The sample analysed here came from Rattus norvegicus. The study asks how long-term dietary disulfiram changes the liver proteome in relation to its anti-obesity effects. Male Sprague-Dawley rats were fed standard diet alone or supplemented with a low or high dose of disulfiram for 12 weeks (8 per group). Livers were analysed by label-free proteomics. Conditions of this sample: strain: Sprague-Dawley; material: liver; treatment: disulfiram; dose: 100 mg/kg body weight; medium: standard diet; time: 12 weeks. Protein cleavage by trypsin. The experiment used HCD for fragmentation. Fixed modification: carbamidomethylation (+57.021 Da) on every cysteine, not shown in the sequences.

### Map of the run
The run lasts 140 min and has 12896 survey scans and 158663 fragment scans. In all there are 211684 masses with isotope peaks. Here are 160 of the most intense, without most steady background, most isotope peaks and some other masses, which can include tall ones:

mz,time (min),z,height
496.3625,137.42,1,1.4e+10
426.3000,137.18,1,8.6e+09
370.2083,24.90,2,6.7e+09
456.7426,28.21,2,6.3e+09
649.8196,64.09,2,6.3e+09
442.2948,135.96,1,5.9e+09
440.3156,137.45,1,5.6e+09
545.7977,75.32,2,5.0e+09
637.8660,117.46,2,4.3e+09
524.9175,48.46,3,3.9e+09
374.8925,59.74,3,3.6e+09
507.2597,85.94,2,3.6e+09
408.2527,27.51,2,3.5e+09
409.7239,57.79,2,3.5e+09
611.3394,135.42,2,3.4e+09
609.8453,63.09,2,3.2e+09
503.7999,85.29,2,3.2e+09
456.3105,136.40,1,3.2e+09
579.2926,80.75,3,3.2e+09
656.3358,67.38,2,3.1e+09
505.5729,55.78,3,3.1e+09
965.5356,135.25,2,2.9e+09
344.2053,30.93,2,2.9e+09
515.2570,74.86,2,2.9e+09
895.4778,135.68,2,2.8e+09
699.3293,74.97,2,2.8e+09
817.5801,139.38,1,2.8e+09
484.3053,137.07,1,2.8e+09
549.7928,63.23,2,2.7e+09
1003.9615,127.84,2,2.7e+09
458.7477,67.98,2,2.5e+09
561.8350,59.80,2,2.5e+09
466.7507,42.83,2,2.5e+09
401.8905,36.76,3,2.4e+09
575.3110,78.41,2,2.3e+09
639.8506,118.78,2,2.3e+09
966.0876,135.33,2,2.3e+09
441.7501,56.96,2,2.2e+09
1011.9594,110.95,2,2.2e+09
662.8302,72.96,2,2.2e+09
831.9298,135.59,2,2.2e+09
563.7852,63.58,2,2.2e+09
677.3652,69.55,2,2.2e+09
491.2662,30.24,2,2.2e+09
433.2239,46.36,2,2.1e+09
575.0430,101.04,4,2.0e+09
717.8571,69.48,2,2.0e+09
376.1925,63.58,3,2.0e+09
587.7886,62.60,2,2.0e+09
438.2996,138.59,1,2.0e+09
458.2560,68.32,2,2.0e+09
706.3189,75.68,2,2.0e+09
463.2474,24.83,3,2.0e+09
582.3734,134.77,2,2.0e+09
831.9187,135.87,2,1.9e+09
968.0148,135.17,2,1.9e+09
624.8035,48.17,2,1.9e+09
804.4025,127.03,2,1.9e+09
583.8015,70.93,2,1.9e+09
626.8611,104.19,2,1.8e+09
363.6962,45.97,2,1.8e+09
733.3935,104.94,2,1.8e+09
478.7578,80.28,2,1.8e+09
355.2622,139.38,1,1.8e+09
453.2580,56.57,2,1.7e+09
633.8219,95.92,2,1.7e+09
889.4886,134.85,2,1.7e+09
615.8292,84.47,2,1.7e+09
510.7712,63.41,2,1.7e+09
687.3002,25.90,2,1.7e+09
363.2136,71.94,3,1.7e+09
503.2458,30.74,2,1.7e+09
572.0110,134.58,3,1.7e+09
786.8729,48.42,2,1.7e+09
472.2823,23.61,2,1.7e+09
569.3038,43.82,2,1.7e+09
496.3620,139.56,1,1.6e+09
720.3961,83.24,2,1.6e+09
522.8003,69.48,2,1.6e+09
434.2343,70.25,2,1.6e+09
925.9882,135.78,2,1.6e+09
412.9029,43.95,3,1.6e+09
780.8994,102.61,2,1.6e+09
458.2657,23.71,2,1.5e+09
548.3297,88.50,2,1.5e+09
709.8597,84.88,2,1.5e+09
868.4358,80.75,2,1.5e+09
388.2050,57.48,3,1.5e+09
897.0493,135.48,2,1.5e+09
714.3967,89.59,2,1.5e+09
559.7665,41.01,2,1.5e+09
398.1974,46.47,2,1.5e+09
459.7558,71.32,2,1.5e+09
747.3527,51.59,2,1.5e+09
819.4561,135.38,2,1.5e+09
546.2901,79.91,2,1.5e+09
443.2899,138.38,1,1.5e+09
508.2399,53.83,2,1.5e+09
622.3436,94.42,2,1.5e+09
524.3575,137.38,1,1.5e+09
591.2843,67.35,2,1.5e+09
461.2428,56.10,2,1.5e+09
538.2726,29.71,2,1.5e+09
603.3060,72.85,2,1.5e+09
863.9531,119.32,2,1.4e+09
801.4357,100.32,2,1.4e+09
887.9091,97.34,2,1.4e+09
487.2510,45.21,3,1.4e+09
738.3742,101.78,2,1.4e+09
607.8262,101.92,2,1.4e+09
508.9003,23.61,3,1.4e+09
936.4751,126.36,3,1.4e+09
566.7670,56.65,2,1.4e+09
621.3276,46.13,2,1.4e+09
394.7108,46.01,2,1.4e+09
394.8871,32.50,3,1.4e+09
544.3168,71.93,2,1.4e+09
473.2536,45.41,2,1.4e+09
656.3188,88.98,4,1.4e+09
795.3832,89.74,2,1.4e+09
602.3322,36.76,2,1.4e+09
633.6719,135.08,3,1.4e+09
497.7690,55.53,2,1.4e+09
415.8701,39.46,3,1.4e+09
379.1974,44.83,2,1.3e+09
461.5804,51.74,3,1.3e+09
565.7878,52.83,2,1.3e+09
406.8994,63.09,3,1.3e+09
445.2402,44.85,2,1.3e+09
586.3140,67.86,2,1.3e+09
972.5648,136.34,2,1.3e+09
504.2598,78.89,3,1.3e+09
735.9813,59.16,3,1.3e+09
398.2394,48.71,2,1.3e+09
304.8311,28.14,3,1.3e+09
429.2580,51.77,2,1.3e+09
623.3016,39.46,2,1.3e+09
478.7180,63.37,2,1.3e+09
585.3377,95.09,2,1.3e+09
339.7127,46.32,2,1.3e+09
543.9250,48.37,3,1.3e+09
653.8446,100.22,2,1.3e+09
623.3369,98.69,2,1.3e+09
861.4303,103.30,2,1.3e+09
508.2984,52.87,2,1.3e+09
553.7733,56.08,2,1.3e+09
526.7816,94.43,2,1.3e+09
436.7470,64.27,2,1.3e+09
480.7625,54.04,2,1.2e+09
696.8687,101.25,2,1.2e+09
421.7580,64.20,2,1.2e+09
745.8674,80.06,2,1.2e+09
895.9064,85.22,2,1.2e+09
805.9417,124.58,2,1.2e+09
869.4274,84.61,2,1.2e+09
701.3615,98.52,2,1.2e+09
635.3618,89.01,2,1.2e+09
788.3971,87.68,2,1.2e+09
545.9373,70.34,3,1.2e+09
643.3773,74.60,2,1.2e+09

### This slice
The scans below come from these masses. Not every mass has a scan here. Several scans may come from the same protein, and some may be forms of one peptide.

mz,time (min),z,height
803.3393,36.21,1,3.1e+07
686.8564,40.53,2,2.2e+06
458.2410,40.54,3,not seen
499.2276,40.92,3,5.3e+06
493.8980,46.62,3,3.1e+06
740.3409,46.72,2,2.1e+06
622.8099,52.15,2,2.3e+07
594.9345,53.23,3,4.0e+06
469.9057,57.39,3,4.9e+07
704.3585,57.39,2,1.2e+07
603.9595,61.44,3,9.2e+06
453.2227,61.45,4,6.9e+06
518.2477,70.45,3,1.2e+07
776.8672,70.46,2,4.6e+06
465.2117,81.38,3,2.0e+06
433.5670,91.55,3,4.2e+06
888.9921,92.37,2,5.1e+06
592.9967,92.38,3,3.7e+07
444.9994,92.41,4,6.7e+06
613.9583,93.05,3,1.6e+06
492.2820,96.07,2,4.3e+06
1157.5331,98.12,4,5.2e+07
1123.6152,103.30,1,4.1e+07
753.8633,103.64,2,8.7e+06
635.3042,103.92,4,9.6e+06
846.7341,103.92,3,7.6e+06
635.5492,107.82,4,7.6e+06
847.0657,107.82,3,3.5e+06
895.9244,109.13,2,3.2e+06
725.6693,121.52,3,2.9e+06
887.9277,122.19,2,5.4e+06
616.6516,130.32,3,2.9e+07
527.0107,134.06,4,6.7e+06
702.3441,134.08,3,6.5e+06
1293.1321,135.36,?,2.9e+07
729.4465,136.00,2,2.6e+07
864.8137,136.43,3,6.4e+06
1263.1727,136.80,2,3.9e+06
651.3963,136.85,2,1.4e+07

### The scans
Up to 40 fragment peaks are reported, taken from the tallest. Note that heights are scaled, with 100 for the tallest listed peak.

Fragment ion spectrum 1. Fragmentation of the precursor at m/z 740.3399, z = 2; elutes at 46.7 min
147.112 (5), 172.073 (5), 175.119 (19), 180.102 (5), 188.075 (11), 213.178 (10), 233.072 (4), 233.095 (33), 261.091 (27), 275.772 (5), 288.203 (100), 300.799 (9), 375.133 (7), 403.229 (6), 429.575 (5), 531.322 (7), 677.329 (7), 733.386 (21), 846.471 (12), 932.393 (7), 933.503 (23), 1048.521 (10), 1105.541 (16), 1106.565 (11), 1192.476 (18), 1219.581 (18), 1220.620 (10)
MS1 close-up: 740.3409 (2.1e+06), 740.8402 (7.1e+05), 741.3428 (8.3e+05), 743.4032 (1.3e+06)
Identified fragments:
175.119 → y1+
288.203 → y2+
403.229 → y3+
531.322 → y4+
733.386 → y6+
846.471 → y7+
933.503 → y8+
1048.521 → y9+
1105.541 → y10+
1219.581 → y11+
261.091 → b2+
375.133 → b3+
1192.476 → b11+
233.095 → a2+
172.073 → internal-NG
Suggested sequence: MENGDSLSDKDLR
Confidence: 99%

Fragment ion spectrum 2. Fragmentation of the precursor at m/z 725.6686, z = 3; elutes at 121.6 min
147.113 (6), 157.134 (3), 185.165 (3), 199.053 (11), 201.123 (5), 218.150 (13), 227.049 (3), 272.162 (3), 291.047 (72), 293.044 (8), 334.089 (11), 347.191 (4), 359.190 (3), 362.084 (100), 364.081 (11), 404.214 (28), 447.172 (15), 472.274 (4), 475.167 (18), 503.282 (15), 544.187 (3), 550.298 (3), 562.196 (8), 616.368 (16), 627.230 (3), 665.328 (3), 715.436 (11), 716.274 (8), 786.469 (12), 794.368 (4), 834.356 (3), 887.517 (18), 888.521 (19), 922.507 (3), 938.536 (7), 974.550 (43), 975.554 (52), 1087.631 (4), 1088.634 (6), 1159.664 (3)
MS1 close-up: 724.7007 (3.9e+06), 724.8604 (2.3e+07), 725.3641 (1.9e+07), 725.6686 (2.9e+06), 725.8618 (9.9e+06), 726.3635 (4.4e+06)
Identified fragments:
147.113 → y1+
550.298 → y5+
665.328 → y6+
794.368 → y7+
Suggested sequence: FPNQEEFKDMIEDAGFQK selected as M+2
Confidence: 55%
Not ruled out: FPN[Deamidated]QEEFKDMIEDAGFQK selected as M+1 (prob. 5%)

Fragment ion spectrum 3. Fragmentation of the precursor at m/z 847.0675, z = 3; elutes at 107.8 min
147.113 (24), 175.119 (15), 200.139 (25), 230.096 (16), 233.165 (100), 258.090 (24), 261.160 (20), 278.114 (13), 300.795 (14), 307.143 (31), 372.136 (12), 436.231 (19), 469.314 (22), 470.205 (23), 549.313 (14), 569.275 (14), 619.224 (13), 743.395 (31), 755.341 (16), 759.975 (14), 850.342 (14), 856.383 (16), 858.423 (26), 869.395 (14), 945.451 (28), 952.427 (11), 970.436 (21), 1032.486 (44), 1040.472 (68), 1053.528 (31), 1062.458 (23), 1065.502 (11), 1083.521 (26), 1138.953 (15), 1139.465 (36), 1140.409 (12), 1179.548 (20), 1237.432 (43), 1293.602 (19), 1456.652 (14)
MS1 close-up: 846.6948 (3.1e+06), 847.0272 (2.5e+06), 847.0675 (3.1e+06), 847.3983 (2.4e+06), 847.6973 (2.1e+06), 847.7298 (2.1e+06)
Identified fragments:
175.119 → y1+
436.231 → y3+
549.313 → y4+
743.395 → y6+
858.423 → y7+
945.451 → y8+
1032.486 → y9+
1179.548 → y10+
1293.602 → y11+
1456.652 → y12+
869.395 → b7+
970.436 → b8+
1083.521 → b9+
952.427 → b8-H2O+
1065.502 → b9-H2O+
200.139 → a2+
Suggested sequence: NIFHQNDTIYNFSSN[Deamidated]GHLFNR
Confidence: 99%

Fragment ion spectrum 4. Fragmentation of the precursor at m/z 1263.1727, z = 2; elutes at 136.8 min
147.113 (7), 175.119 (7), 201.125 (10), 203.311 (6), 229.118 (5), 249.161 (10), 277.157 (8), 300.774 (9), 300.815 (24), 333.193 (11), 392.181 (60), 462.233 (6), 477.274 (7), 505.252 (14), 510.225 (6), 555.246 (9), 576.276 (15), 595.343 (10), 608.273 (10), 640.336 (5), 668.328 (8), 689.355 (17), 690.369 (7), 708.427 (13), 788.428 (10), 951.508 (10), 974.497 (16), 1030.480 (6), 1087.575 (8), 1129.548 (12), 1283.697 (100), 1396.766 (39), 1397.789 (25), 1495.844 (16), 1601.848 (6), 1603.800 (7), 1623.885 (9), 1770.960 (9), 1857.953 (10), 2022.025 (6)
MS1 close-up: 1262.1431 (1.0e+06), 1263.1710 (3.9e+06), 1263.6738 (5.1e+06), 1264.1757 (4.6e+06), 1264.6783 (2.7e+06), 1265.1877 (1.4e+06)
Identified fragments:
147.113 → y1+
333.193 → y2+
576.276 → y5+
689.355 → y6+
788.428 → y7+
974.497 → y9+
1087.575 → y10+
1283.697 → y12+
1396.766 → y13+
1495.844 → y14+
1623.885 → y15+
1770.960 → y16+
277.157 → b2+
392.181 → b3+
668.328 → b5+
1030.480 → b8+
1129.548 → b9+
690.369 → y13-NH3++
249.161 → a2+
640.336 → a5+
201.125 → internal-DL-CO
229.118 → internal-DL
462.233 → internal-SFQV
555.246 → internal-YDLY
595.343 → internal-PVIGEV
Suggested sequence: LYDLYSFQVIPVIGEVIAGDWK
Confidence: 99%

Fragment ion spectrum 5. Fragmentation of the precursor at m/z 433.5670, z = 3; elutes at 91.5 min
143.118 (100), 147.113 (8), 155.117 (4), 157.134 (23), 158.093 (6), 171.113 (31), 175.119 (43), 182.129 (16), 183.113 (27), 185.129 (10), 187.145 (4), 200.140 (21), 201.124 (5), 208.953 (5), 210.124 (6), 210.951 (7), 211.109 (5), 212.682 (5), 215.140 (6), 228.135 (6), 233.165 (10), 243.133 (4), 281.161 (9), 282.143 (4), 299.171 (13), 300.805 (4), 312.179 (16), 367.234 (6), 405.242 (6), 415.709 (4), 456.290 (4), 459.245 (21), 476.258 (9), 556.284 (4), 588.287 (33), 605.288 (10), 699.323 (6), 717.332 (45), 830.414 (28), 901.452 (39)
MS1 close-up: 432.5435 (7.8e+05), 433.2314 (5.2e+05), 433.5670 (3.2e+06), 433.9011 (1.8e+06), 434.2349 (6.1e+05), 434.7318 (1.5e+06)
Identified fragments:
175.119 → y1+
312.179 → y2+
459.245 → y3+
588.287 → y4+
717.332 → y5+
830.414 → y6+
415.709 → y6++
901.452 → y7+
171.113 → b2+
299.171 → b3+
158.093 → y1-NH3+
699.323 → y5-H2O+
556.284 → y9-NH3++
281.161 → b3-H2O+
282.143 → b3-NH3+
143.118 → a2+
157.134 → internal-AL-CO
185.129 → internal-AL
200.140 → internal-QV-CO
215.140 → internal-LE-CO
228.135 → internal-QV
243.133 → internal-LE
Suggested sequence: GLQVALEEFHR
Confidence: 99%

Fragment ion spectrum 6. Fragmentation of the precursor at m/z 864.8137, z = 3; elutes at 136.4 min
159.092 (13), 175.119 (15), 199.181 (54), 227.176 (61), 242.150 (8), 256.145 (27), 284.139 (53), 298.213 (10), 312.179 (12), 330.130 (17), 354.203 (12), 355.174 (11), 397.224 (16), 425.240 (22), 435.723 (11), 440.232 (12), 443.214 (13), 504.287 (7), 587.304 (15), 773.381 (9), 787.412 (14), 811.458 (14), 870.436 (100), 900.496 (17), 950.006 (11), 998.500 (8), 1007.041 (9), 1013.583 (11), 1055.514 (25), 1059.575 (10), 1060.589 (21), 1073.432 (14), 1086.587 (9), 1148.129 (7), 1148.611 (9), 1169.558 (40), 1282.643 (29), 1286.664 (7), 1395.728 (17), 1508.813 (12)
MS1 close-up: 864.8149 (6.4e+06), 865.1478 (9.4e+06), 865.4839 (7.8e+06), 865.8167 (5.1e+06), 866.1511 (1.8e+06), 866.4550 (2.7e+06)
Identified fragments:
175.119 → y1+
312.179 → y2+
440.232 → y3+
587.304 → y4+
773.381 → y5+
870.436 → y6+
435.723 → y6++
998.500 → y7+
1055.514 → y8+
1169.558 → y9+
1282.643 → y10+
1395.728 → y11+
1508.813 → y12+
811.458 → y13++
950.006 → y16++
227.176 → b2+
298.213 → b3+
199.181 → a2+
256.145 → internal-PW-CO
284.139 → internal-PW
355.174 → internal-APW
397.224 → internal-PWI
159.092 → imm(W)
Suggested sequence: LLAPWIGYGLLLLNGQPWFQHR
Confidence: 99%

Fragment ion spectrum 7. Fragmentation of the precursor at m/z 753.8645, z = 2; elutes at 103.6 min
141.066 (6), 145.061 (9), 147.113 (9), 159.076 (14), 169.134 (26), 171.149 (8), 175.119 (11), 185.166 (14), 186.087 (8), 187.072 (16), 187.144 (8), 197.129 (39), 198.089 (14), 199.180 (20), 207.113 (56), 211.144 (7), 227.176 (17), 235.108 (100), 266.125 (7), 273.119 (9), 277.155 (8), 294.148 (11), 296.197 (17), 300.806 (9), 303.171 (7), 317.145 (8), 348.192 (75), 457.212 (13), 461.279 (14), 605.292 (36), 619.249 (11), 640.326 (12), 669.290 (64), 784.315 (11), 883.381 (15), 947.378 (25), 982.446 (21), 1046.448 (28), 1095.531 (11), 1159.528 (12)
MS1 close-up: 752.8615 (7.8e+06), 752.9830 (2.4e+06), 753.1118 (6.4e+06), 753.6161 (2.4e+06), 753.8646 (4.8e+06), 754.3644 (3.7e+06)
Identified fragments:
147.113 → y1+
294.148 → y2+
457.212 → y3+
669.290 → y5+
784.315 → y6+
947.378 → y7+
1046.448 → y8+
1159.528 → y9+
235.108 → b2+
348.192 → b3+
461.279 → b4+
605.292 → y5-CH4SO+
883.381 → y7-CH4SO+
982.446 → y8-CH4SO+
1095.531 → y9-CH4SO+
207.113 → a2+
199.180 → internal-LI-CO
227.176 → internal-LI
277.155 → internal-YL
Suggested sequence: AYLIVYDPDYM[Oxidation]K
Confidence: 99%

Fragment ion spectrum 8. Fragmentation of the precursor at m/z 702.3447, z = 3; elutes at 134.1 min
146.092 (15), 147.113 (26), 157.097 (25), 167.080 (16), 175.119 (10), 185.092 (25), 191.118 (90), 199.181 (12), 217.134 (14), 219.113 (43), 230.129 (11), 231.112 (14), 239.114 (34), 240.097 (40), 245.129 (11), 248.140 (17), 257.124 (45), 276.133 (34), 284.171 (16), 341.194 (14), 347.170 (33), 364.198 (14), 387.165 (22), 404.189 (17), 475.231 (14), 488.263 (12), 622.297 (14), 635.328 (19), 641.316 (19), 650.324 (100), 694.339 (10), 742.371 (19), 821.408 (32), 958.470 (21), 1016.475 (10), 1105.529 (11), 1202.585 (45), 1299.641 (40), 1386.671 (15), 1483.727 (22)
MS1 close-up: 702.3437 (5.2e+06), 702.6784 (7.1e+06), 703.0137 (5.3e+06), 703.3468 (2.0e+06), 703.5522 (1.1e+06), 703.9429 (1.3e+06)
Identified fragments:
147.113 → y1+
284.171 → y2+
341.194 → y3+
488.263 → y4+
635.328 → y5+
821.408 → y6+
958.470 → y7+
1105.529 → y8+
1202.585 → y9+
1299.641 → y10+
650.324 → y10++
1386.671 → y11+
1483.727 → y12+
742.371 → y12++
219.113 → b2+
347.170 → b3+
475.231 → b4+
622.297 → b5+
191.118 → a2+
157.097 → internal-PS-CO
167.080 → internal-PS-H2O
185.092 → internal-PS
217.134 → internal-FP-CO
245.129 → internal-FP
248.140 → internal-FQ-CO
257.124 → internal-QQ
276.133 → internal-FQ
404.189 → internal-FQQ
Suggested sequence: AFQQFPSPPFHWFFGHK
Confidence: 99%

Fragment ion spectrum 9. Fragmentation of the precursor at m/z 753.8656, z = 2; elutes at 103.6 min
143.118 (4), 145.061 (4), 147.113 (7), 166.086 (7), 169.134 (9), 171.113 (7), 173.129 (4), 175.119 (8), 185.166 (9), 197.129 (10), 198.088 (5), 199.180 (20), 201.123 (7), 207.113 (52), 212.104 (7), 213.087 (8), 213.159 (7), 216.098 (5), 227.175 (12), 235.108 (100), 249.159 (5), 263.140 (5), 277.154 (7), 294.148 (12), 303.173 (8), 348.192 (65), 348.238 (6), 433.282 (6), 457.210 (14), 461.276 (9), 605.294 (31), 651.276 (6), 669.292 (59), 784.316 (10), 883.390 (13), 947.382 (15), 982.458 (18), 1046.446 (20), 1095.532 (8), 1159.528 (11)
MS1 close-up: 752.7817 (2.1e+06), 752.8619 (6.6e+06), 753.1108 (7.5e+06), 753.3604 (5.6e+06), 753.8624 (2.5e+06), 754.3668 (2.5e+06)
The same precursor as scan 7 and at about the same time. Shared peaks include that scan's y1+, y2+, y3+, y5+, y6+, y7+, y8+ and y9+.
Identified fragments:
147.113 → y1+
294.148 → y2+
457.210 → y3+
669.292 → y5+
784.316 → y6+
947.382 → y7+
1046.446 → y8+
1159.528 → y9+
235.108 → b2+
348.192 → b3+
461.276 → b4+
605.294 → y5-CH4SO+
651.276 → y5-H2O+
982.458 → y8-CH4SO+
1095.532 → y9-CH4SO+
207.113 → a2+
433.282 → a4+
185.166 → internal-IV-CO
199.180 → internal-LI-CO
213.087 → internal-DP
213.159 → internal-IV
227.175 → internal-LI
249.159 → internal-YL-CO
263.140 → internal-VY
277.154 → internal-YL
Suggested sequence: AYLIVYDPDYM[Oxidation]K
Confidence: 99%

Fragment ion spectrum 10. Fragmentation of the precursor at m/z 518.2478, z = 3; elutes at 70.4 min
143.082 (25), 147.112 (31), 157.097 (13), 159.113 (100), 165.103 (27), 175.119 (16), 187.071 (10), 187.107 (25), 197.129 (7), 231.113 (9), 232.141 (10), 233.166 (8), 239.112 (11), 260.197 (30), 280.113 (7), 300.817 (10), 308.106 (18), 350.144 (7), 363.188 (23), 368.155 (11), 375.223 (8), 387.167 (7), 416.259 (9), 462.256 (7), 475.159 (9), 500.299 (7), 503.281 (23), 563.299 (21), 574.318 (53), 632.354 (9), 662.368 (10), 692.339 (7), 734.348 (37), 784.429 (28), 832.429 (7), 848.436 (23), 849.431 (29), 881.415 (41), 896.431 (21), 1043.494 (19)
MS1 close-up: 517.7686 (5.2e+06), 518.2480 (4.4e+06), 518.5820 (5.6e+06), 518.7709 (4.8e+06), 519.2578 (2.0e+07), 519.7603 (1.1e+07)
Identified fragments:
147.112 → y1+
363.188 → y3+
462.256 → y4+
563.299 → y5+
692.339 → y6+
896.431 → y8+
1043.494 → y9+
143.082 → b2+
Suggested sequence: AAETHFGFETVSEK
Confidence: 99%

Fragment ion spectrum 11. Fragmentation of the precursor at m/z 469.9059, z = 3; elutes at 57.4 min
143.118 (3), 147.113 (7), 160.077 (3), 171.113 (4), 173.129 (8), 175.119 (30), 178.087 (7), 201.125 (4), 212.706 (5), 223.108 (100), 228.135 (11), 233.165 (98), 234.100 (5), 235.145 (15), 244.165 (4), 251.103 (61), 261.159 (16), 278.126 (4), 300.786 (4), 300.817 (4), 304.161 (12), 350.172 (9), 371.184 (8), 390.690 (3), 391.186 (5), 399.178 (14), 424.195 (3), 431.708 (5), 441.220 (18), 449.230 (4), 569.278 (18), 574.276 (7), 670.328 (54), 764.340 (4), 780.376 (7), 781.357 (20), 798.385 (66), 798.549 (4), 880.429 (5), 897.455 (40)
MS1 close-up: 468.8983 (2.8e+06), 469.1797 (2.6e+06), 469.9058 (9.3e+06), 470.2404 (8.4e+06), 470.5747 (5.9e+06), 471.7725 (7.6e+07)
Identified fragments:
175.119 → y1+
304.161 → y2+
441.220 → y3+
569.278 → y4+
670.328 → y5+
798.385 → y6+
897.455 → y7+
449.230 → y7++
574.276 → y9++
261.159 → b2+
424.195 → y3-NH3+
780.376 → y6-H2O+
781.357 → y6-NH3+
390.690 → y6-H2O++
391.186 → y6-NH3++
880.429 → y7-NH3+
233.165 → a2+
173.129 → internal-LS-CO
201.125 → internal-LS
223.108 → internal-SY-CO
228.135 → internal-VQ
251.103 → internal-SY
350.172 → internal-SYV
Suggested sequence: FLSYVQTQHER
Confidence: 99%

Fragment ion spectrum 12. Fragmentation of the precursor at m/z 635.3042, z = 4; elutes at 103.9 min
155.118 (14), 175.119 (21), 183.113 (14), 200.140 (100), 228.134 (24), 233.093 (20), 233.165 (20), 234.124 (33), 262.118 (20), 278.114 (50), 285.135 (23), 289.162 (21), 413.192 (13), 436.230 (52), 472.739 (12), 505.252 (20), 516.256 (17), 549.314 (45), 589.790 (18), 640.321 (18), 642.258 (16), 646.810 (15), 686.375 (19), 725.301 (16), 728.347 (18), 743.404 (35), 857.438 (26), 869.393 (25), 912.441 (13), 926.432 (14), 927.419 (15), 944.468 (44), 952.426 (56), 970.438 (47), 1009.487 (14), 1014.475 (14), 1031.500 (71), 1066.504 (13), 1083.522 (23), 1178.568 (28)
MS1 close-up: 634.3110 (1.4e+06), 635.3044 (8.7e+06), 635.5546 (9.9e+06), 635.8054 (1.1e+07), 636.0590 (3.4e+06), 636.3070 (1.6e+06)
Compared with scan 3, the neutral mass is about 0.99 Da lighter. The peaks in common include scan 3's b7+, b8+, b9+, y1+, y3+ and y4+. Shifted by that mass: that scan's y7+ to 857.438, y8+ to 944.468, y9+ to 1031.500, y10+ to 1178.568.
Identified fragments:
175.119 → y1+
289.162 → y2+
436.230 → y3+
549.314 → y4+
686.375 → y5+
857.438 → y7+
944.468 → y8+
472.739 → y8++
1031.500 → y9+
516.256 → y9++
1178.568 → y10+
589.790 → y10++
646.810 → y11++
728.347 → y12++
228.134 → b2+
640.321 → b5+
869.393 → b7+
970.438 → b8+
1083.522 → b9+
1014.475 → y9-NH3+
952.426 → b8-H2O+
1066.504 → b9-NH3+
200.140 → a2+
234.124 → internal-NF-CO
262.118 → internal-NF
278.114 → internal-YN
285.135 → internal-FH
413.192 → internal-FHQ
Suggested sequence: NIFHQNDTIYNFSSNGHLFNR
Confidence: 99%

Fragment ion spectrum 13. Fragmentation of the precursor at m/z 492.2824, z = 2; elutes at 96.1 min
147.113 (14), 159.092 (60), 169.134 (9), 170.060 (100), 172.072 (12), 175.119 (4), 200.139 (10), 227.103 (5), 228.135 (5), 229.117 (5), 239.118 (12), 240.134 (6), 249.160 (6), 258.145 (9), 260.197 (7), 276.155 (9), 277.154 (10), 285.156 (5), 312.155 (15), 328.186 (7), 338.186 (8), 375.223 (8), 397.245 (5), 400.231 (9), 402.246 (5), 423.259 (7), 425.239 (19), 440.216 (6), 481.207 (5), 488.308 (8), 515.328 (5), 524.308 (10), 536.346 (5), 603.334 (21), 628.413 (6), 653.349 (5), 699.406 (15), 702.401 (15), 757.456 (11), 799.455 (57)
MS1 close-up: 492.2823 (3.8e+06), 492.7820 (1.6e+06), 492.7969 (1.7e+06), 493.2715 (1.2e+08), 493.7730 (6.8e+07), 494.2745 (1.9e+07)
Identified fragments:
147.113 → y1+
260.197 → y2+
423.259 → y3+
536.346 → y4+
699.406 → y5+
172.072 → b2+
285.156 → b3+
Suggested sequence: NGIYLYLK
Confidence: 90%
Looks chimeric with: WPVDLVEK, charge 2, m/z 493.27; its peaks: y2+ 276.155, y3+ 375.223, y4+ 488.308, y5+ 603.334, y6+ 702.401, y7+ 799.455

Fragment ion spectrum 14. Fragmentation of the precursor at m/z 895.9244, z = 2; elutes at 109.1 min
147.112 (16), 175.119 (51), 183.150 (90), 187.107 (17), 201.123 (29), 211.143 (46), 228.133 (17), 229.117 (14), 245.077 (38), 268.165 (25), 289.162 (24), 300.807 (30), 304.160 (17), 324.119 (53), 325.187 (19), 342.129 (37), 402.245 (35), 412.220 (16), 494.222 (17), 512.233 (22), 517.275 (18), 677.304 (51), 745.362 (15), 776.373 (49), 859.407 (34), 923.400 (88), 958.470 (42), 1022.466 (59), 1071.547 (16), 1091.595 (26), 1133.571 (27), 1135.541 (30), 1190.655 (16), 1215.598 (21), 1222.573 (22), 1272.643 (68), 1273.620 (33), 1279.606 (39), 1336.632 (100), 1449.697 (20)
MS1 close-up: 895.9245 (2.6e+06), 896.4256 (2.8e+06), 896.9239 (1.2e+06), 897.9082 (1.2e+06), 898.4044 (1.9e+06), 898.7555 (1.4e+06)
Identified fragments:
175.119 → y1+
289.162 → y2+
402.245 → y3+
517.275 → y4+
677.304 → y5+
776.373 → y6+
923.400 → y7+
1022.466 → y8+
1135.541 → y9+
1222.573 → y10+
1279.606 → y11+
1336.632 → y12+
1449.697 → y13+
245.077 → b2+
342.129 → b3+
512.233 → b5+
859.407 → y7-CH4SO+
958.470 → y8-CH4SO+
324.119 → b3-H2O+
494.222 → b5-H2O+
183.150 → internal-PL-CO
201.123 → internal-SL
211.143 → internal-PL
228.133 → internal-IN
229.117 → internal-DI
268.165 → internal-PLG
325.187 → internal-PLGG
412.220 → internal-PLGGS
Suggested sequence: EDPLGGSLVM[Oxidation]VCDINR
Confidence: 99%

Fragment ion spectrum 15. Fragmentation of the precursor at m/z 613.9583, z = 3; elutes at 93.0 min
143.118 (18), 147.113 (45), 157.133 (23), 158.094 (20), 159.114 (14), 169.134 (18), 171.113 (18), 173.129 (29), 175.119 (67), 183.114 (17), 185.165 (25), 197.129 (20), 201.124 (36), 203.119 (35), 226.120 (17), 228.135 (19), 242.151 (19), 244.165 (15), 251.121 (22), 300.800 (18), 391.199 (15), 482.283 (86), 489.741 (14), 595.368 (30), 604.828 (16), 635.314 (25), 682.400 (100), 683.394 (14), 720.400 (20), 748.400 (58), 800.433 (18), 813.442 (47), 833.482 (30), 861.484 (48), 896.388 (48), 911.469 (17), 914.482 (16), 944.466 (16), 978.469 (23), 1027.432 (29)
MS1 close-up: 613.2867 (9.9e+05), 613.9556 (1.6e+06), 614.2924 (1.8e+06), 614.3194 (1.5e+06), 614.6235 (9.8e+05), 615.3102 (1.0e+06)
Identified fragments:
175.119 → y1+
482.283 → y4+
595.368 → y5+
682.400 → y6+
813.442 → y7+
896.388 → b7+
1027.432 → b8+
158.094 → y1-NH3+
Suggested sequence: KYDLM[Oxidation]NDMMSLGIHR
Confidence: 90%

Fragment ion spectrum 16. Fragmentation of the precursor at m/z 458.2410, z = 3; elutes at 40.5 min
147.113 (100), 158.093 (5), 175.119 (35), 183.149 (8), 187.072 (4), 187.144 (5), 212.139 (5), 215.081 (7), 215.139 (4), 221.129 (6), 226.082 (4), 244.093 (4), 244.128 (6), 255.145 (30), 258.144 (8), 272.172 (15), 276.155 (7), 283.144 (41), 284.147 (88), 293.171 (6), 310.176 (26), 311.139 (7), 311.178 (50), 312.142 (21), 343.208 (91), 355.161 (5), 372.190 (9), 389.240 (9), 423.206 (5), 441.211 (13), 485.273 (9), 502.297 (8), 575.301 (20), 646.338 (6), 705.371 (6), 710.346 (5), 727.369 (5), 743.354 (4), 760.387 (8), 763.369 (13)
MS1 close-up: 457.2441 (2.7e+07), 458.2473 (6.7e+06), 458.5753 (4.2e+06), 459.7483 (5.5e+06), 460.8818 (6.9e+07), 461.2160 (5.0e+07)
Identified fragments:
147.113 → y1+
276.155 → y2+
389.240 → y3+
575.301 → y5+
646.338 → y6+
760.387 → y7+
244.128 → b2+
372.190 → b3+
485.273 → b4+
727.369 → b6+
258.144 → y2-H2O+
743.354 → y7-NH3+
355.161 → b3-NH3+
710.346 → b6-NH3+
Suggested sequence: KDQLQNAGELEK
Confidence: 99%

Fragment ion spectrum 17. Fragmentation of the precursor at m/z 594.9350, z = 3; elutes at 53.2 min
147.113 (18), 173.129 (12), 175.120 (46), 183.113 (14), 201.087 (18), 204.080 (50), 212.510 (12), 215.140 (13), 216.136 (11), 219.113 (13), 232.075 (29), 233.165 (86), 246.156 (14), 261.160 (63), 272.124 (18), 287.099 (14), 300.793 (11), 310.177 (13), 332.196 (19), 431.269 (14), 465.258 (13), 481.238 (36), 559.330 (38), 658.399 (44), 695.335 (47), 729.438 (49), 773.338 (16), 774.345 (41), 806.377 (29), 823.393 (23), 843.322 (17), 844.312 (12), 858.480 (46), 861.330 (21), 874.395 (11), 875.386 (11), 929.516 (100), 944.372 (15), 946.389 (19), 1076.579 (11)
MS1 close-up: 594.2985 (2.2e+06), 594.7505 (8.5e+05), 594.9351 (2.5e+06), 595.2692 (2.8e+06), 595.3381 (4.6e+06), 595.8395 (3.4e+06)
Identified fragments:
147.113 → y1+
310.177 → y2+
481.238 → y4+
695.335 → y6+
823.393 → y7+
232.075 → b2+
861.330 → b8+
843.322 → b8-H2O+
204.080 → a2+
272.124 → internal-VDG
287.099 → internal-DGN
Suggested sequence: CAFSHNGSVQVDGNYK
Confidence: 90%

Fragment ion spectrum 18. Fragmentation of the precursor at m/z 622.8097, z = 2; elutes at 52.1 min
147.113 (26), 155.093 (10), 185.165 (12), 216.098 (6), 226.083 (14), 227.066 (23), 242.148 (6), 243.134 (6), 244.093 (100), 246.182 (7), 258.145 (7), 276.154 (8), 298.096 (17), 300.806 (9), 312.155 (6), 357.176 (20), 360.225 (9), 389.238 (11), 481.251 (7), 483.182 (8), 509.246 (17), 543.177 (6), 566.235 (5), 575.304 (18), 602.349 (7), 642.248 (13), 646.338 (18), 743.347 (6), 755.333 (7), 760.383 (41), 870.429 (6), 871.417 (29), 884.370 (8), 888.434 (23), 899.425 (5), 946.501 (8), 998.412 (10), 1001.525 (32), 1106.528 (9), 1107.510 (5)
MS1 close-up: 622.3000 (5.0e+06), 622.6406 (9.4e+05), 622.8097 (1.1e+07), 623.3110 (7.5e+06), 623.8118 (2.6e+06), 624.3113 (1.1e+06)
Compared with scan 16, this peptide measures about 128.10 Da lighter. The peaks in common include that scan's y1+, y2+, y3+, y5+, y6+ and y7+. Shifted by that mass: scan 16's b3+ to 244.093 (b2+ here), b4+ to 357.176 (b3+ here).
Identified fragments:
147.113 → y1+
276.154 → y2+
389.238 → y3+
575.304 → y5+
646.338 → y6+
760.383 → y7+
888.434 → y8+
1001.525 → y9+
244.093 → b2+
357.176 → b3+
258.145 → y2-H2O+
870.429 → y8-H2O+
871.417 → y8-NH3+
226.083 → b2-H2O+
227.066 → b2-NH3+
216.098 → a2+
242.148 → internal-QL
243.134 → internal-EL
Suggested sequence: DQLQNAGELEK
Confidence: 99%

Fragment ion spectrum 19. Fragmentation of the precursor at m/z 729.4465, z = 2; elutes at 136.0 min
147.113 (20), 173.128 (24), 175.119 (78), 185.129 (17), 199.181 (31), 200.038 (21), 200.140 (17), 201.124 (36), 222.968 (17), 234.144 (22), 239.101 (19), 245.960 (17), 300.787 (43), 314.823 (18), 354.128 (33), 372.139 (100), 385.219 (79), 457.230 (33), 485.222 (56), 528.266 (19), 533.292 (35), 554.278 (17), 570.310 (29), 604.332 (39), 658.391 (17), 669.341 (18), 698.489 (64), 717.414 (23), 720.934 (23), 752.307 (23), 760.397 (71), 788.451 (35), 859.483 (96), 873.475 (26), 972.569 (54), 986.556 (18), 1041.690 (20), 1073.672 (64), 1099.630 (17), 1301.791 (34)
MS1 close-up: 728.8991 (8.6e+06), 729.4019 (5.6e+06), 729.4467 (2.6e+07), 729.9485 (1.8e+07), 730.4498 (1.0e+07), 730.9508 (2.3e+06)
Identified fragments:
175.119 → y1+
698.489 → y6+
1073.672 → y9+
1301.791 → y11+
385.219 → b3+
760.397 → b6+
873.475 → b7+
986.556 → b8+
1099.630 → b9+
720.934 → precursor-NH3++
Suggested sequence: RLDFLDILLLAR
Confidence: 99%

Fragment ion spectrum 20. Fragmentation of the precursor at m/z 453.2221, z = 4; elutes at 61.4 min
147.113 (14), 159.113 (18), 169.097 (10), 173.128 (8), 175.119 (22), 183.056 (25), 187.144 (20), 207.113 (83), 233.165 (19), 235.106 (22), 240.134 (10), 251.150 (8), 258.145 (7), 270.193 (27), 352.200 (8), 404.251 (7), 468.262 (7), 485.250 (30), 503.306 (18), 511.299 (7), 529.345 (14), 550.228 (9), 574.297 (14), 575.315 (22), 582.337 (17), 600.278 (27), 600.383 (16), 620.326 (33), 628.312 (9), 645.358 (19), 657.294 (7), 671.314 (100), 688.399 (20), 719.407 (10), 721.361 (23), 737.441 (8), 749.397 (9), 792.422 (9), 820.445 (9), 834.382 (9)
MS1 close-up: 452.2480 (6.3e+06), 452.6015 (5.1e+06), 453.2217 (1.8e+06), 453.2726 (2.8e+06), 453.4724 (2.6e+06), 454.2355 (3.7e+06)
Against scan 10, this peptide measures about 257.14 Da heavier. Recurring here: that scan's y1+. Moved by the same mass: that scan's y3+ to 620.326 (y5+ here), y5+ to 820.445 (y7+ here).
Identified fragments:
147.113 → y1+
404.251 → y3+
620.326 → y5+
820.445 → y7+
657.294 → b6+
258.145 → y2-H2O+
Suggested sequence: AAETHFGFETVSEKEK
Confidence: 90%
Looks chimeric with: AYADFYR, charge 2, m/z 453.21; its peaks: y1+ 175.119, b2+ 235.106, y3+ 485.250, y4+ 600.278, y5+ 671.314, y6+ 834.382

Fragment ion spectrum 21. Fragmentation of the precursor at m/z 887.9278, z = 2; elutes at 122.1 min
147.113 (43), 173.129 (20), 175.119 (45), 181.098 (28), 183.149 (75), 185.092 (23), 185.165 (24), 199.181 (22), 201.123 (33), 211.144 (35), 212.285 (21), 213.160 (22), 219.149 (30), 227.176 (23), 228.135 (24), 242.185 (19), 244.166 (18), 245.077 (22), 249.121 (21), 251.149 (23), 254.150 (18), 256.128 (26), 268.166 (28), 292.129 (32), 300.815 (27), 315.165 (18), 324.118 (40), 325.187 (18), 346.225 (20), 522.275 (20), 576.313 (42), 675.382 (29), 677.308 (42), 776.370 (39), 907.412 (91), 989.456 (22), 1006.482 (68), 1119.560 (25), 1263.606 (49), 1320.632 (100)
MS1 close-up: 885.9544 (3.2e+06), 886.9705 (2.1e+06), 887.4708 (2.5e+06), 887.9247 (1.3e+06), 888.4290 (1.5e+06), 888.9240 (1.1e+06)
Relative to scan 14, this peptide measures about 15.99 Da lighter. The peaks in common include scan 14's b2+, y1+, y5+ and y6+. Shifted by that mass: scan 14's y7+ to 907.412, y8+ to 1006.482, y9+ to 1119.560, y11+ to 1263.606, y12+ to 1320.632.
Identified fragments:
175.119 → y1+
677.308 → y5+
776.370 → y6+
907.412 → y7+
1006.482 → y8+
1119.560 → y9+
1263.606 → y11+
1320.632 → y12+
245.077 → b2+
989.456 → y8-NH3+
324.118 → b3-H2O+
173.129 → internal-SL-CO
183.149 → internal-PL-CO
185.165 → internal-LV-CO
201.123 → internal-SL
211.144 → internal-PL
213.160 → internal-LV
228.135 → internal-IN
268.166 → internal-PLG
315.165 → internal-LGGS
325.187 → internal-PLGG
Suggested sequence: EDPLGGSLVMVCDINR
Confidence: 99%

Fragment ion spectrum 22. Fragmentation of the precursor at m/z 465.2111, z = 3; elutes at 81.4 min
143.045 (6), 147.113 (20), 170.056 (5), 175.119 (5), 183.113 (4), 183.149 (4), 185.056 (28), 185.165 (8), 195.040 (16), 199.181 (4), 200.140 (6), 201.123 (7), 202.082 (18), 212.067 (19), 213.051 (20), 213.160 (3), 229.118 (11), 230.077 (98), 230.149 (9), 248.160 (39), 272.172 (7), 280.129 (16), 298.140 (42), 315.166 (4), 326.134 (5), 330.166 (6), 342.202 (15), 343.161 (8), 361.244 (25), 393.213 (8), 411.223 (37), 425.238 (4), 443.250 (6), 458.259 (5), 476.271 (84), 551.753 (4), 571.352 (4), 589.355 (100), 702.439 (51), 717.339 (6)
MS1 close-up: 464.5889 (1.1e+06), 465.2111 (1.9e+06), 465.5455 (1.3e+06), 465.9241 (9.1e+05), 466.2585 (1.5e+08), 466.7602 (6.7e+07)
Identified fragments:
147.113 → y1+
551.753 → y9++
Suggested sequence: GSFPLDHFGECK
Confidence: 60%

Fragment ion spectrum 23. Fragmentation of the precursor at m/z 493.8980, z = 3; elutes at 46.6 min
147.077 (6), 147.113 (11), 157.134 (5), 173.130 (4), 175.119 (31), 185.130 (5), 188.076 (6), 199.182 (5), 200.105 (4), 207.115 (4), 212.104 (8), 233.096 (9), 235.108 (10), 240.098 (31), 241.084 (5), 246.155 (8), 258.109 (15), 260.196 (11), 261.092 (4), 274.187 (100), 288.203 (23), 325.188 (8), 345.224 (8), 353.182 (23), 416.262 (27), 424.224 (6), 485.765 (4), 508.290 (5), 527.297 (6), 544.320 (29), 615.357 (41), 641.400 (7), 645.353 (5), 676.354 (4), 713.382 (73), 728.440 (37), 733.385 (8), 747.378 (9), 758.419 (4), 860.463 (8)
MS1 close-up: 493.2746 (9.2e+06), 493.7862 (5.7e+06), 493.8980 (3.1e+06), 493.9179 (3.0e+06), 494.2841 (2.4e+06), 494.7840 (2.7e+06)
Same neutral mass as scan 1, at another charge and at about the same time. Recurring here: scan 1's b2+, y1+, y2+ and y6+.
Identified fragments:
175.119 → y1+
288.203 → y2+
733.385 → y6+
261.092 → b2+
233.096 → a2+
Suggested sequence: MENGDSLSDKDLR
Confidence: 90%

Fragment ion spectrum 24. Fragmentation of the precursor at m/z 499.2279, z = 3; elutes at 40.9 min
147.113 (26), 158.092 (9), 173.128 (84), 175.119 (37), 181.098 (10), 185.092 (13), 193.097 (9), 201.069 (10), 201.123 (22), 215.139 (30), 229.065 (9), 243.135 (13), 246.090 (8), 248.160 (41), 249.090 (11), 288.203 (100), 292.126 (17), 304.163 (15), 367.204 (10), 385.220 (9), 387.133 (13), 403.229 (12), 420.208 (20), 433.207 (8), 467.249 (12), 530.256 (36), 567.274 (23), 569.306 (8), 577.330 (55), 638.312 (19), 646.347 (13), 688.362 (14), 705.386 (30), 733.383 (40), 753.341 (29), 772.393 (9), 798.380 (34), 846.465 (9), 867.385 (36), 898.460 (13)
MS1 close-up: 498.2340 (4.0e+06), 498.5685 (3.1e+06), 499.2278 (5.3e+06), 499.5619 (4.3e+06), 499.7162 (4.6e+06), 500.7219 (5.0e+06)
Relative to scan 23, the neutral mass is about 15.99 Da heavier. Shared peaks include scan 23's y1+, y2+ and y6+.
Identified fragments:
175.119 → y1+
288.203 → y2+
403.229 → y3+
646.347 → y5+
733.383 → y6+
846.465 → y7+
467.249 → y8++
158.092 → y1-NH3+
385.220 → y3-H2O+
249.090 → a2+
Suggested sequence: M[Oxidation]ENGDSLSDKDLR
Confidence: 99%

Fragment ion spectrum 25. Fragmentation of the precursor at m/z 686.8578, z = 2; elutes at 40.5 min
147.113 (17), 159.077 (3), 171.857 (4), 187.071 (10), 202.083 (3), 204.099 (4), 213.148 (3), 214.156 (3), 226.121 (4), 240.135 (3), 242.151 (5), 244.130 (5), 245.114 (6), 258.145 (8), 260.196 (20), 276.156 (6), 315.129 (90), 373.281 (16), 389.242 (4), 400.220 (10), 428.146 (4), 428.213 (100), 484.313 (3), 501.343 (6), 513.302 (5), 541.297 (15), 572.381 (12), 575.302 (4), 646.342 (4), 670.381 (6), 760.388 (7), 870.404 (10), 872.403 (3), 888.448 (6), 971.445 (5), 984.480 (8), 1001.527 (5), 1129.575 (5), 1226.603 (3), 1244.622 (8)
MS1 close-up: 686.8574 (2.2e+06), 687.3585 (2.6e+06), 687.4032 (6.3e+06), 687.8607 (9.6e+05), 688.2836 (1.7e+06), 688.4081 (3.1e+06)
The same neutral mass as scan 16, in a different charge state and at about the same time. Shared peaks include that scan's b2+, y1+, y2+, y3+, y5+, y6+ and y7+.
Identified fragments:
147.113 → y1+
276.156 → y2+
389.242 → y3+
575.302 → y5+
646.342 → y6+
760.388 → y7+
888.448 → y8+
1001.527 → y9+
1129.575 → y10+
1244.622 → y11+
244.130 → b2+
428.213 → b8++
984.480 → b9+
1226.603 → b11+
258.145 → y2-H2O+
226.121 → b2-H2O+
159.077 → internal-GE-CO
187.071 → internal-GE
214.156 → internal-QL-CO
242.151 → internal-QL
Suggested sequence: KDQLQNAGELEK
Confidence: 99%

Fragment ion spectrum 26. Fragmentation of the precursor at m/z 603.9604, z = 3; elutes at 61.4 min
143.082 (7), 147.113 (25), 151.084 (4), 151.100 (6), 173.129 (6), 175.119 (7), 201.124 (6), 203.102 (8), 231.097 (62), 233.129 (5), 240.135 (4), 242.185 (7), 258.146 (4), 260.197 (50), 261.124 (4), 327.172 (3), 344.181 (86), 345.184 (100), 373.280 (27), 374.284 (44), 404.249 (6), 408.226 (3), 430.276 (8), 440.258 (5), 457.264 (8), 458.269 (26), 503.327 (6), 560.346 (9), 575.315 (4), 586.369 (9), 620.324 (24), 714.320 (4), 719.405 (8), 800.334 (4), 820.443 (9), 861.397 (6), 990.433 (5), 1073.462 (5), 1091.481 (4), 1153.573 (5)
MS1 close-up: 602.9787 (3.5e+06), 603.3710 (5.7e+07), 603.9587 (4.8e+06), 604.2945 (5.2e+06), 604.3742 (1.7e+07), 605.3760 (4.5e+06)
Same neutral mass as scan 20, in a different charge state and at about the same time. Recurring here: that scan's y1+, y3+, y5+ and y7+.
Identified fragments:
147.113 → y1+
404.249 → y3+
620.324 → y5+
820.443 → y7+
1153.573 → y10+
143.082 → b2+
714.320 → b7+
861.397 → b8+
990.433 → b9+
1091.481 → b10+
258.146 → y2-H2O+
1073.462 → b10-H2O+
Suggested sequence: AAETHFGFETVSEKEK
Confidence: 99%

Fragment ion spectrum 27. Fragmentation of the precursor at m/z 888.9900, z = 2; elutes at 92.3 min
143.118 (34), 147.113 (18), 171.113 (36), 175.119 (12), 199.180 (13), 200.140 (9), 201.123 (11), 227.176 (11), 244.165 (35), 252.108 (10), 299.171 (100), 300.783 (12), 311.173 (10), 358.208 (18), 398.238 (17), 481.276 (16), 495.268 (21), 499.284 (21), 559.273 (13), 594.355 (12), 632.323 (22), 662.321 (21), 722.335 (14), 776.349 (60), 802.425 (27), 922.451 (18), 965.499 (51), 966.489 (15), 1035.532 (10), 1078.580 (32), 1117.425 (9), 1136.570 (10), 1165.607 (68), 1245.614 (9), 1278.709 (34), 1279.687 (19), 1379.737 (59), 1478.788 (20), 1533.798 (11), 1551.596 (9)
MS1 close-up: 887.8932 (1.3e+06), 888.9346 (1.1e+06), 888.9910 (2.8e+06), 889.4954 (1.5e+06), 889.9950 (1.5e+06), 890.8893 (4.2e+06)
Identified fragments:
147.113 → y1+
244.165 → y2+
358.208 → y3+
495.268 → y4+
632.323 → y5+
802.425 → y7+
965.499 → y8+
1078.580 → y9+
1165.607 → y10+
1278.709 → y11+
1379.737 → y12+
1478.788 → y13+
171.113 → b2+
299.171 → b3+
398.238 → b4+
499.284 → b5+
1533.798 → b14+
481.276 → b5-H2O+
594.355 → b6-H2O+
143.118 → a2+
201.123 → internal-VT
252.108 → internal-HN
Suggested sequence: GIQVTLSIYGLHHNPK
Confidence: 99%

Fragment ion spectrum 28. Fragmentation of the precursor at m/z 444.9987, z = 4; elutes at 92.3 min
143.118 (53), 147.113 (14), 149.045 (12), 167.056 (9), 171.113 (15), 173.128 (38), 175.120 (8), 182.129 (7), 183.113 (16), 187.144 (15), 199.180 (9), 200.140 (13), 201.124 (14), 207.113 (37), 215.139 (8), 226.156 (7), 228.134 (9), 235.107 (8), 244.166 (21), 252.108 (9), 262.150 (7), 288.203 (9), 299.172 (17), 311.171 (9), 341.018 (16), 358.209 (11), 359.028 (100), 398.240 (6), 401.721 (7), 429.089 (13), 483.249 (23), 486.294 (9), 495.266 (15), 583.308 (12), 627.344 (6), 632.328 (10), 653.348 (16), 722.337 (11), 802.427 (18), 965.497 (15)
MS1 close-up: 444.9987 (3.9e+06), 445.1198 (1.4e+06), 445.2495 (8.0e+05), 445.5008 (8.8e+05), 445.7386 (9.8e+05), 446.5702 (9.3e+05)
The same neutral mass as scan 27, at another charge and at about the same time. Shared peaks include scan 27's b4+, y1+, y2+, y3+, y4+, y5+, y7+ and y8+.
Identified fragments:
147.113 → y1+
244.166 → y2+
358.209 → y3+
495.266 → y4+
632.328 → y5+
802.427 → y7+
401.721 → y7++
965.497 → y8+
483.249 → y8++
583.308 → y10++
171.113 → b2+
299.172 → b3+
398.240 → b4+
226.156 → y2-H2O+
143.118 → a2+
Suggested sequence: GIQVTLSIYGLHHNPK
Confidence: 99%

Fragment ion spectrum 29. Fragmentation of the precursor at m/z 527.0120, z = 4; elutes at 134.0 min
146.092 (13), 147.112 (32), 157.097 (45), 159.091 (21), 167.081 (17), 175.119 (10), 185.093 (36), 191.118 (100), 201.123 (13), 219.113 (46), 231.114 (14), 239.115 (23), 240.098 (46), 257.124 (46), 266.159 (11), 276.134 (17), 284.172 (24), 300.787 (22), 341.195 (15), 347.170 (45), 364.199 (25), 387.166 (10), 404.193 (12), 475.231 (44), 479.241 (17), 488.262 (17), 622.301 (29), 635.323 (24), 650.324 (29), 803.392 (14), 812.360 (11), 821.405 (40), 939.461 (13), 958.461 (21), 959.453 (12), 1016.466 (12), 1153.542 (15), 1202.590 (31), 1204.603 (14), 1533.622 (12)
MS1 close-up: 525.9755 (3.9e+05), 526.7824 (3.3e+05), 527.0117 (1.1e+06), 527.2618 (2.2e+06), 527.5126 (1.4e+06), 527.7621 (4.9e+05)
The same neutral mass as scan 8, at another charge and at about the same time. Recurring here: that scan's y2+, y3+, y4+, y5+, y6+, y7+, y9+ and y10++.
Identified fragments:
147.112 → y1+
284.172 → y2+
341.195 → y3+
488.262 → y4+
635.323 → y5+
821.405 → y6+
958.461 → y7+
1202.590 → y9+
650.324 → y10++
219.113 → b2+
347.170 → b3+
475.231 → b4+
622.301 → b5+
266.159 → y2-H2O+
191.118 → a2+
157.097 → internal-PS-CO
167.081 → internal-PS-H2O
185.093 → internal-PS
257.124 → internal-QQ
276.134 → internal-FQ
404.193 → internal-FQQ
479.241 → internal-PPFH
159.091 → imm(W)
Suggested sequence: AFQQFPSPPFHWFFGHK
Confidence: 99%

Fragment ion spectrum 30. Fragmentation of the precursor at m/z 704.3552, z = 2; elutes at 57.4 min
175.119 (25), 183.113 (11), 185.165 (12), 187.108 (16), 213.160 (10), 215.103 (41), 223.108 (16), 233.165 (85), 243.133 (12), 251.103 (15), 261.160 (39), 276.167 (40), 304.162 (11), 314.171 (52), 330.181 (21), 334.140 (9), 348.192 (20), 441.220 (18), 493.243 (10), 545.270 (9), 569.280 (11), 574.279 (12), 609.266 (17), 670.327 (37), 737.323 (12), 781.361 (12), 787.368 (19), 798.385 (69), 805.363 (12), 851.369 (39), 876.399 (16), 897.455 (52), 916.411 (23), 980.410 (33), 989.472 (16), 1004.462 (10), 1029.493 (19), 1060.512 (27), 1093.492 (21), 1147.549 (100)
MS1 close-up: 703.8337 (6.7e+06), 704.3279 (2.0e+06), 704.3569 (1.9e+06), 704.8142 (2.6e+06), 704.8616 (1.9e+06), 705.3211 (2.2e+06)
The same neutral mass as scan 11, in a different charge state and at about the same time. Shared peaks include scan 11's y1+, y2+, y3+, y4+, y5+, y6+, y7+ and y9++.
Identified fragments:
175.119 → y1+
304.162 → y2+
441.220 → y3+
569.280 → y4+
670.327 → y5+
798.385 → y6+
897.455 → y7+
1060.512 → y8+
1147.549 → y9+
574.279 → y9++
261.160 → b2+
348.192 → b3+
781.361 → y6-NH3+
330.181 → b3-H2O+
493.243 → b4-H2O+
233.165 → a2+
223.108 → internal-SY-CO
251.103 → internal-SY
Suggested sequence: FLSYVQTQHER
Confidence: 99%
Looks chimeric with: VDVLENQAM[Oxidation]DTR, charge 2, m/z 703.83; its peaks: b2+ 215.103, y2+ 276.167, b3+ 314.171, y5+ 609.266, y6+ 737.323, y7+ 851.369, y8+ 980.410, y9+ 1093.492

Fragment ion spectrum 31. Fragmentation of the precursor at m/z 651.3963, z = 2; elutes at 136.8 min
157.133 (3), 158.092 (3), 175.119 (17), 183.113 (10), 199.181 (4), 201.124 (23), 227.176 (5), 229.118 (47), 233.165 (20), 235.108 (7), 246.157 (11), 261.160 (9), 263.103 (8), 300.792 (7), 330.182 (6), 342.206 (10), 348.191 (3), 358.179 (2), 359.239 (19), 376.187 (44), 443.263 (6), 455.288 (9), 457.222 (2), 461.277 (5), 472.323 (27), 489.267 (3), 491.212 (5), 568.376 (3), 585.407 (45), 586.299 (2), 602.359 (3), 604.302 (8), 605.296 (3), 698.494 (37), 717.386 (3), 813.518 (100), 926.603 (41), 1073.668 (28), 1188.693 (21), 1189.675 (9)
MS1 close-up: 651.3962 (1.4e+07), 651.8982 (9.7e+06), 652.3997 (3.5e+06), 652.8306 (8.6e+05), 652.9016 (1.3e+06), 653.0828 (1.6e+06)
Compared with scan 19, this peptide measures about 156.10 Da lighter. Shared peaks include scan 19's y1+, y6+ and y9+. Shifted by that mass: that scan's b3+ to 229.118 (b2+ here), b6+ to 604.302 (b5+ here), b7+ to 717.386 (b6+ here).
Identified fragments:
175.119 → y1+
246.157 → y2+
359.239 → y3+
472.323 → y4+
585.407 → y5+
698.494 → y6+
813.518 → y7+
926.603 → y8+
1073.668 → y9+
1188.693 → y10+
229.118 → b2+
376.187 → b3+
489.267 → b4+
604.302 → b5+
717.386 → b6+
158.092 → y1-NH3+
568.376 → y5-NH3+
455.288 → y8-NH3++
358.179 → b3-H2O+
201.124 → a2+
348.191 → a3+
461.277 → a4+
199.181 → internal-IL-CO
227.176 → internal-IL
233.165 → internal-FL-CO
235.108 → internal-DF-CO
261.160 → internal-FL
263.103 → internal-DF
491.212 → internal-DFLD
Suggested sequence: LDFLDILLLAR
Confidence: 99%

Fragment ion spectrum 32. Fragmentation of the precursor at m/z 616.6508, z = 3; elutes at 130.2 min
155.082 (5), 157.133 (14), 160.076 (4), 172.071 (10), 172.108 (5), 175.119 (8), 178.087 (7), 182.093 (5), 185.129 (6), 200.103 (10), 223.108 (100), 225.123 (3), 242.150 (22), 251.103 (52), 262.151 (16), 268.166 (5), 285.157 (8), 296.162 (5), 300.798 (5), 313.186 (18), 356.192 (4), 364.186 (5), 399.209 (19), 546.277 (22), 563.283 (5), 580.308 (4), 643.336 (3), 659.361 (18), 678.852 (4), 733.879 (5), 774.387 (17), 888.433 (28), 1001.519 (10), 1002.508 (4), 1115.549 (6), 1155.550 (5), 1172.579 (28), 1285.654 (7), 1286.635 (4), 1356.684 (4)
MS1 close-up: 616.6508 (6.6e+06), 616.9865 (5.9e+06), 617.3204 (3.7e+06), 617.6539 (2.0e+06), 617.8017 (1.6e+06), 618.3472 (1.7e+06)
Identified fragments:
175.119 → y1+
262.151 → y2+
399.209 → y3+
546.277 → y4+
659.361 → y5+
774.387 → y6+
888.433 → y7+
1001.519 → y8+
1115.549 → y9+
1172.579 → y10+
1285.654 → y11+
643.336 → y11++
1356.684 → y12+
678.852 → y12++
251.103 → b2+
364.186 → b3+
563.283 → b5+
1155.550 → y10-NH3+
733.879 → y13-H2O++
223.108 → a2+
157.133 → internal-AI-CO
172.071 → internal-GN
172.108 → internal-QA-CO
185.129 → internal-AI
200.103 → internal-QA
242.150 → internal-IQ
285.157 → internal-IGN
313.186 → internal-IQA
356.192 → internal-AIGN
Suggested sequence: SYIQAIGNLNDLFHSR
Confidence: 99%

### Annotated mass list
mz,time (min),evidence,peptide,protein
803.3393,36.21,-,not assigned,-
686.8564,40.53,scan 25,KDQLQNAGELEK,Cyp4a10
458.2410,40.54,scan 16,KDQLQNAGELEK,Cyp4a10
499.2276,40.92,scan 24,M[Oxidation]ENGDSLSDKDLR,Cyp4a10
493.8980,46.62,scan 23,MENGDSLSDKDLR,Cyp4a10
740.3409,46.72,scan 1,MENGDSLSDKDLR,Cyp4a10
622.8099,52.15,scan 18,DQLQNAGELEK,Cyp4a10
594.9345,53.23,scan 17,CAFSHNGSVQVDGNYK,Cyp4a10
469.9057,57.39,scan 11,FLSYVQTQHER,Coq5
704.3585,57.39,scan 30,FLSYVQTQHER,Coq5
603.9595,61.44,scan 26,AAETHFGFETVSEKEK,Coq5
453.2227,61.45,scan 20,AAETHFGFETVSEKEK,Coq5
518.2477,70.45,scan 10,AAETHFGFETVSEK,Coq5
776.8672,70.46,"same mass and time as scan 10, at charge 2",AAETHFGFETVSEK,Coq5
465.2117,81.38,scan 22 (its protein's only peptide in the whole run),GSFPLDHFGECK (uncertain),"Cytochrome c oxidase assembly protein COX19 (A6K1W4), if the peptide is right (rests on one peptide)"
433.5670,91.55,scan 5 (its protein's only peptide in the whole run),GLQVALEEFHR,Rarres2 (rests on one peptide)
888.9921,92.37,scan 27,GIQVTLSIYGLHHNPK,Cyp4a10
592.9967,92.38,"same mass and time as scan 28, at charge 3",GIQVTLSIYGLHHNPK,Cyp4a10
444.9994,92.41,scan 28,GIQVTLSIYGLHHNPK,Cyp4a10
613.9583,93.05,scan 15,KYDLM[Oxidation]NDMMSLGIHR,Coq5
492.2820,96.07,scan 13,NGIYLYLK,Cyp4a10
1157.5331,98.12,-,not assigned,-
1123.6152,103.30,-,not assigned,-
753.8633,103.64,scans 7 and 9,AYLIVYDPDYM[Oxidation]K,Cyp4a10
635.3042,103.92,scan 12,NIFHQNDTIYNFSSNGHLFNR,Cyp4a10
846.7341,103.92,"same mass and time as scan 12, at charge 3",NIFHQNDTIYNFSSNGHLFNR,Cyp4a10
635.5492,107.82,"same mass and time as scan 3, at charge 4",NIFHQNDTIYNFSSN[Deamidated]GHLFNR,Cyp4a10
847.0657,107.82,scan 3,NIFHQNDTIYNFSSN[Deamidated]GHLFNR,Cyp4a10
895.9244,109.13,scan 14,EDPLGGSLVM[Oxidation]VCDINR,Coq5
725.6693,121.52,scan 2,FPNQEEFKDMIEDAGFQK selected as M+2 (uncertain),"Coq5, if the peptide is right"
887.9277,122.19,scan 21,EDPLGGSLVMVCDINR,Coq5
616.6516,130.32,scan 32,SYIQAIGNLNDLFHSR,Cyp4a10
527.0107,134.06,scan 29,AFQQFPSPPFHWFFGHK,Cyp4a10
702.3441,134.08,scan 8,AFQQFPSPPFHWFFGHK,Cyp4a10
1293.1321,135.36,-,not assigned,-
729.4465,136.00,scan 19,RLDFLDILLLAR,Cyp4a10
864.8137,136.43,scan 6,LLAPWIGYGLLLLNGQPWFQHR,Cyp4a10
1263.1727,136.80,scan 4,LYDLYSFQVIPVIGEVIAGDWK,Coq5
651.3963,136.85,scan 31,LDFLDILLLAR,Cyp4a10

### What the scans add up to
- Scans 1, 3, 6, 7, 8, 9, 12, 13, 16, 17, 18, 19, 23, 24, 25, 27, 28, 29, 31 and 32: 13 peptides of Cytochrome P450 4A10 (Cyp4a10, P08516). These scans cover residues 47-63, 94-105, 121-142, 199-230, 233-253, 270-281, 287-311, 407-422 and 499-506 of its 509 residues.
- Scans 4, 10, 11, 14, 15, 20, 21, 26 and 30: 6 peptides of 2-methoxy-6-polyprenyl-1,4-benzoquinol methylase, mitochondrial (Coq5, Q4G064). These scans cover residues 49-64, 78-92, 124-134, 159-174 and 258-279 of its 327 residues. Scan 2 may belong here too.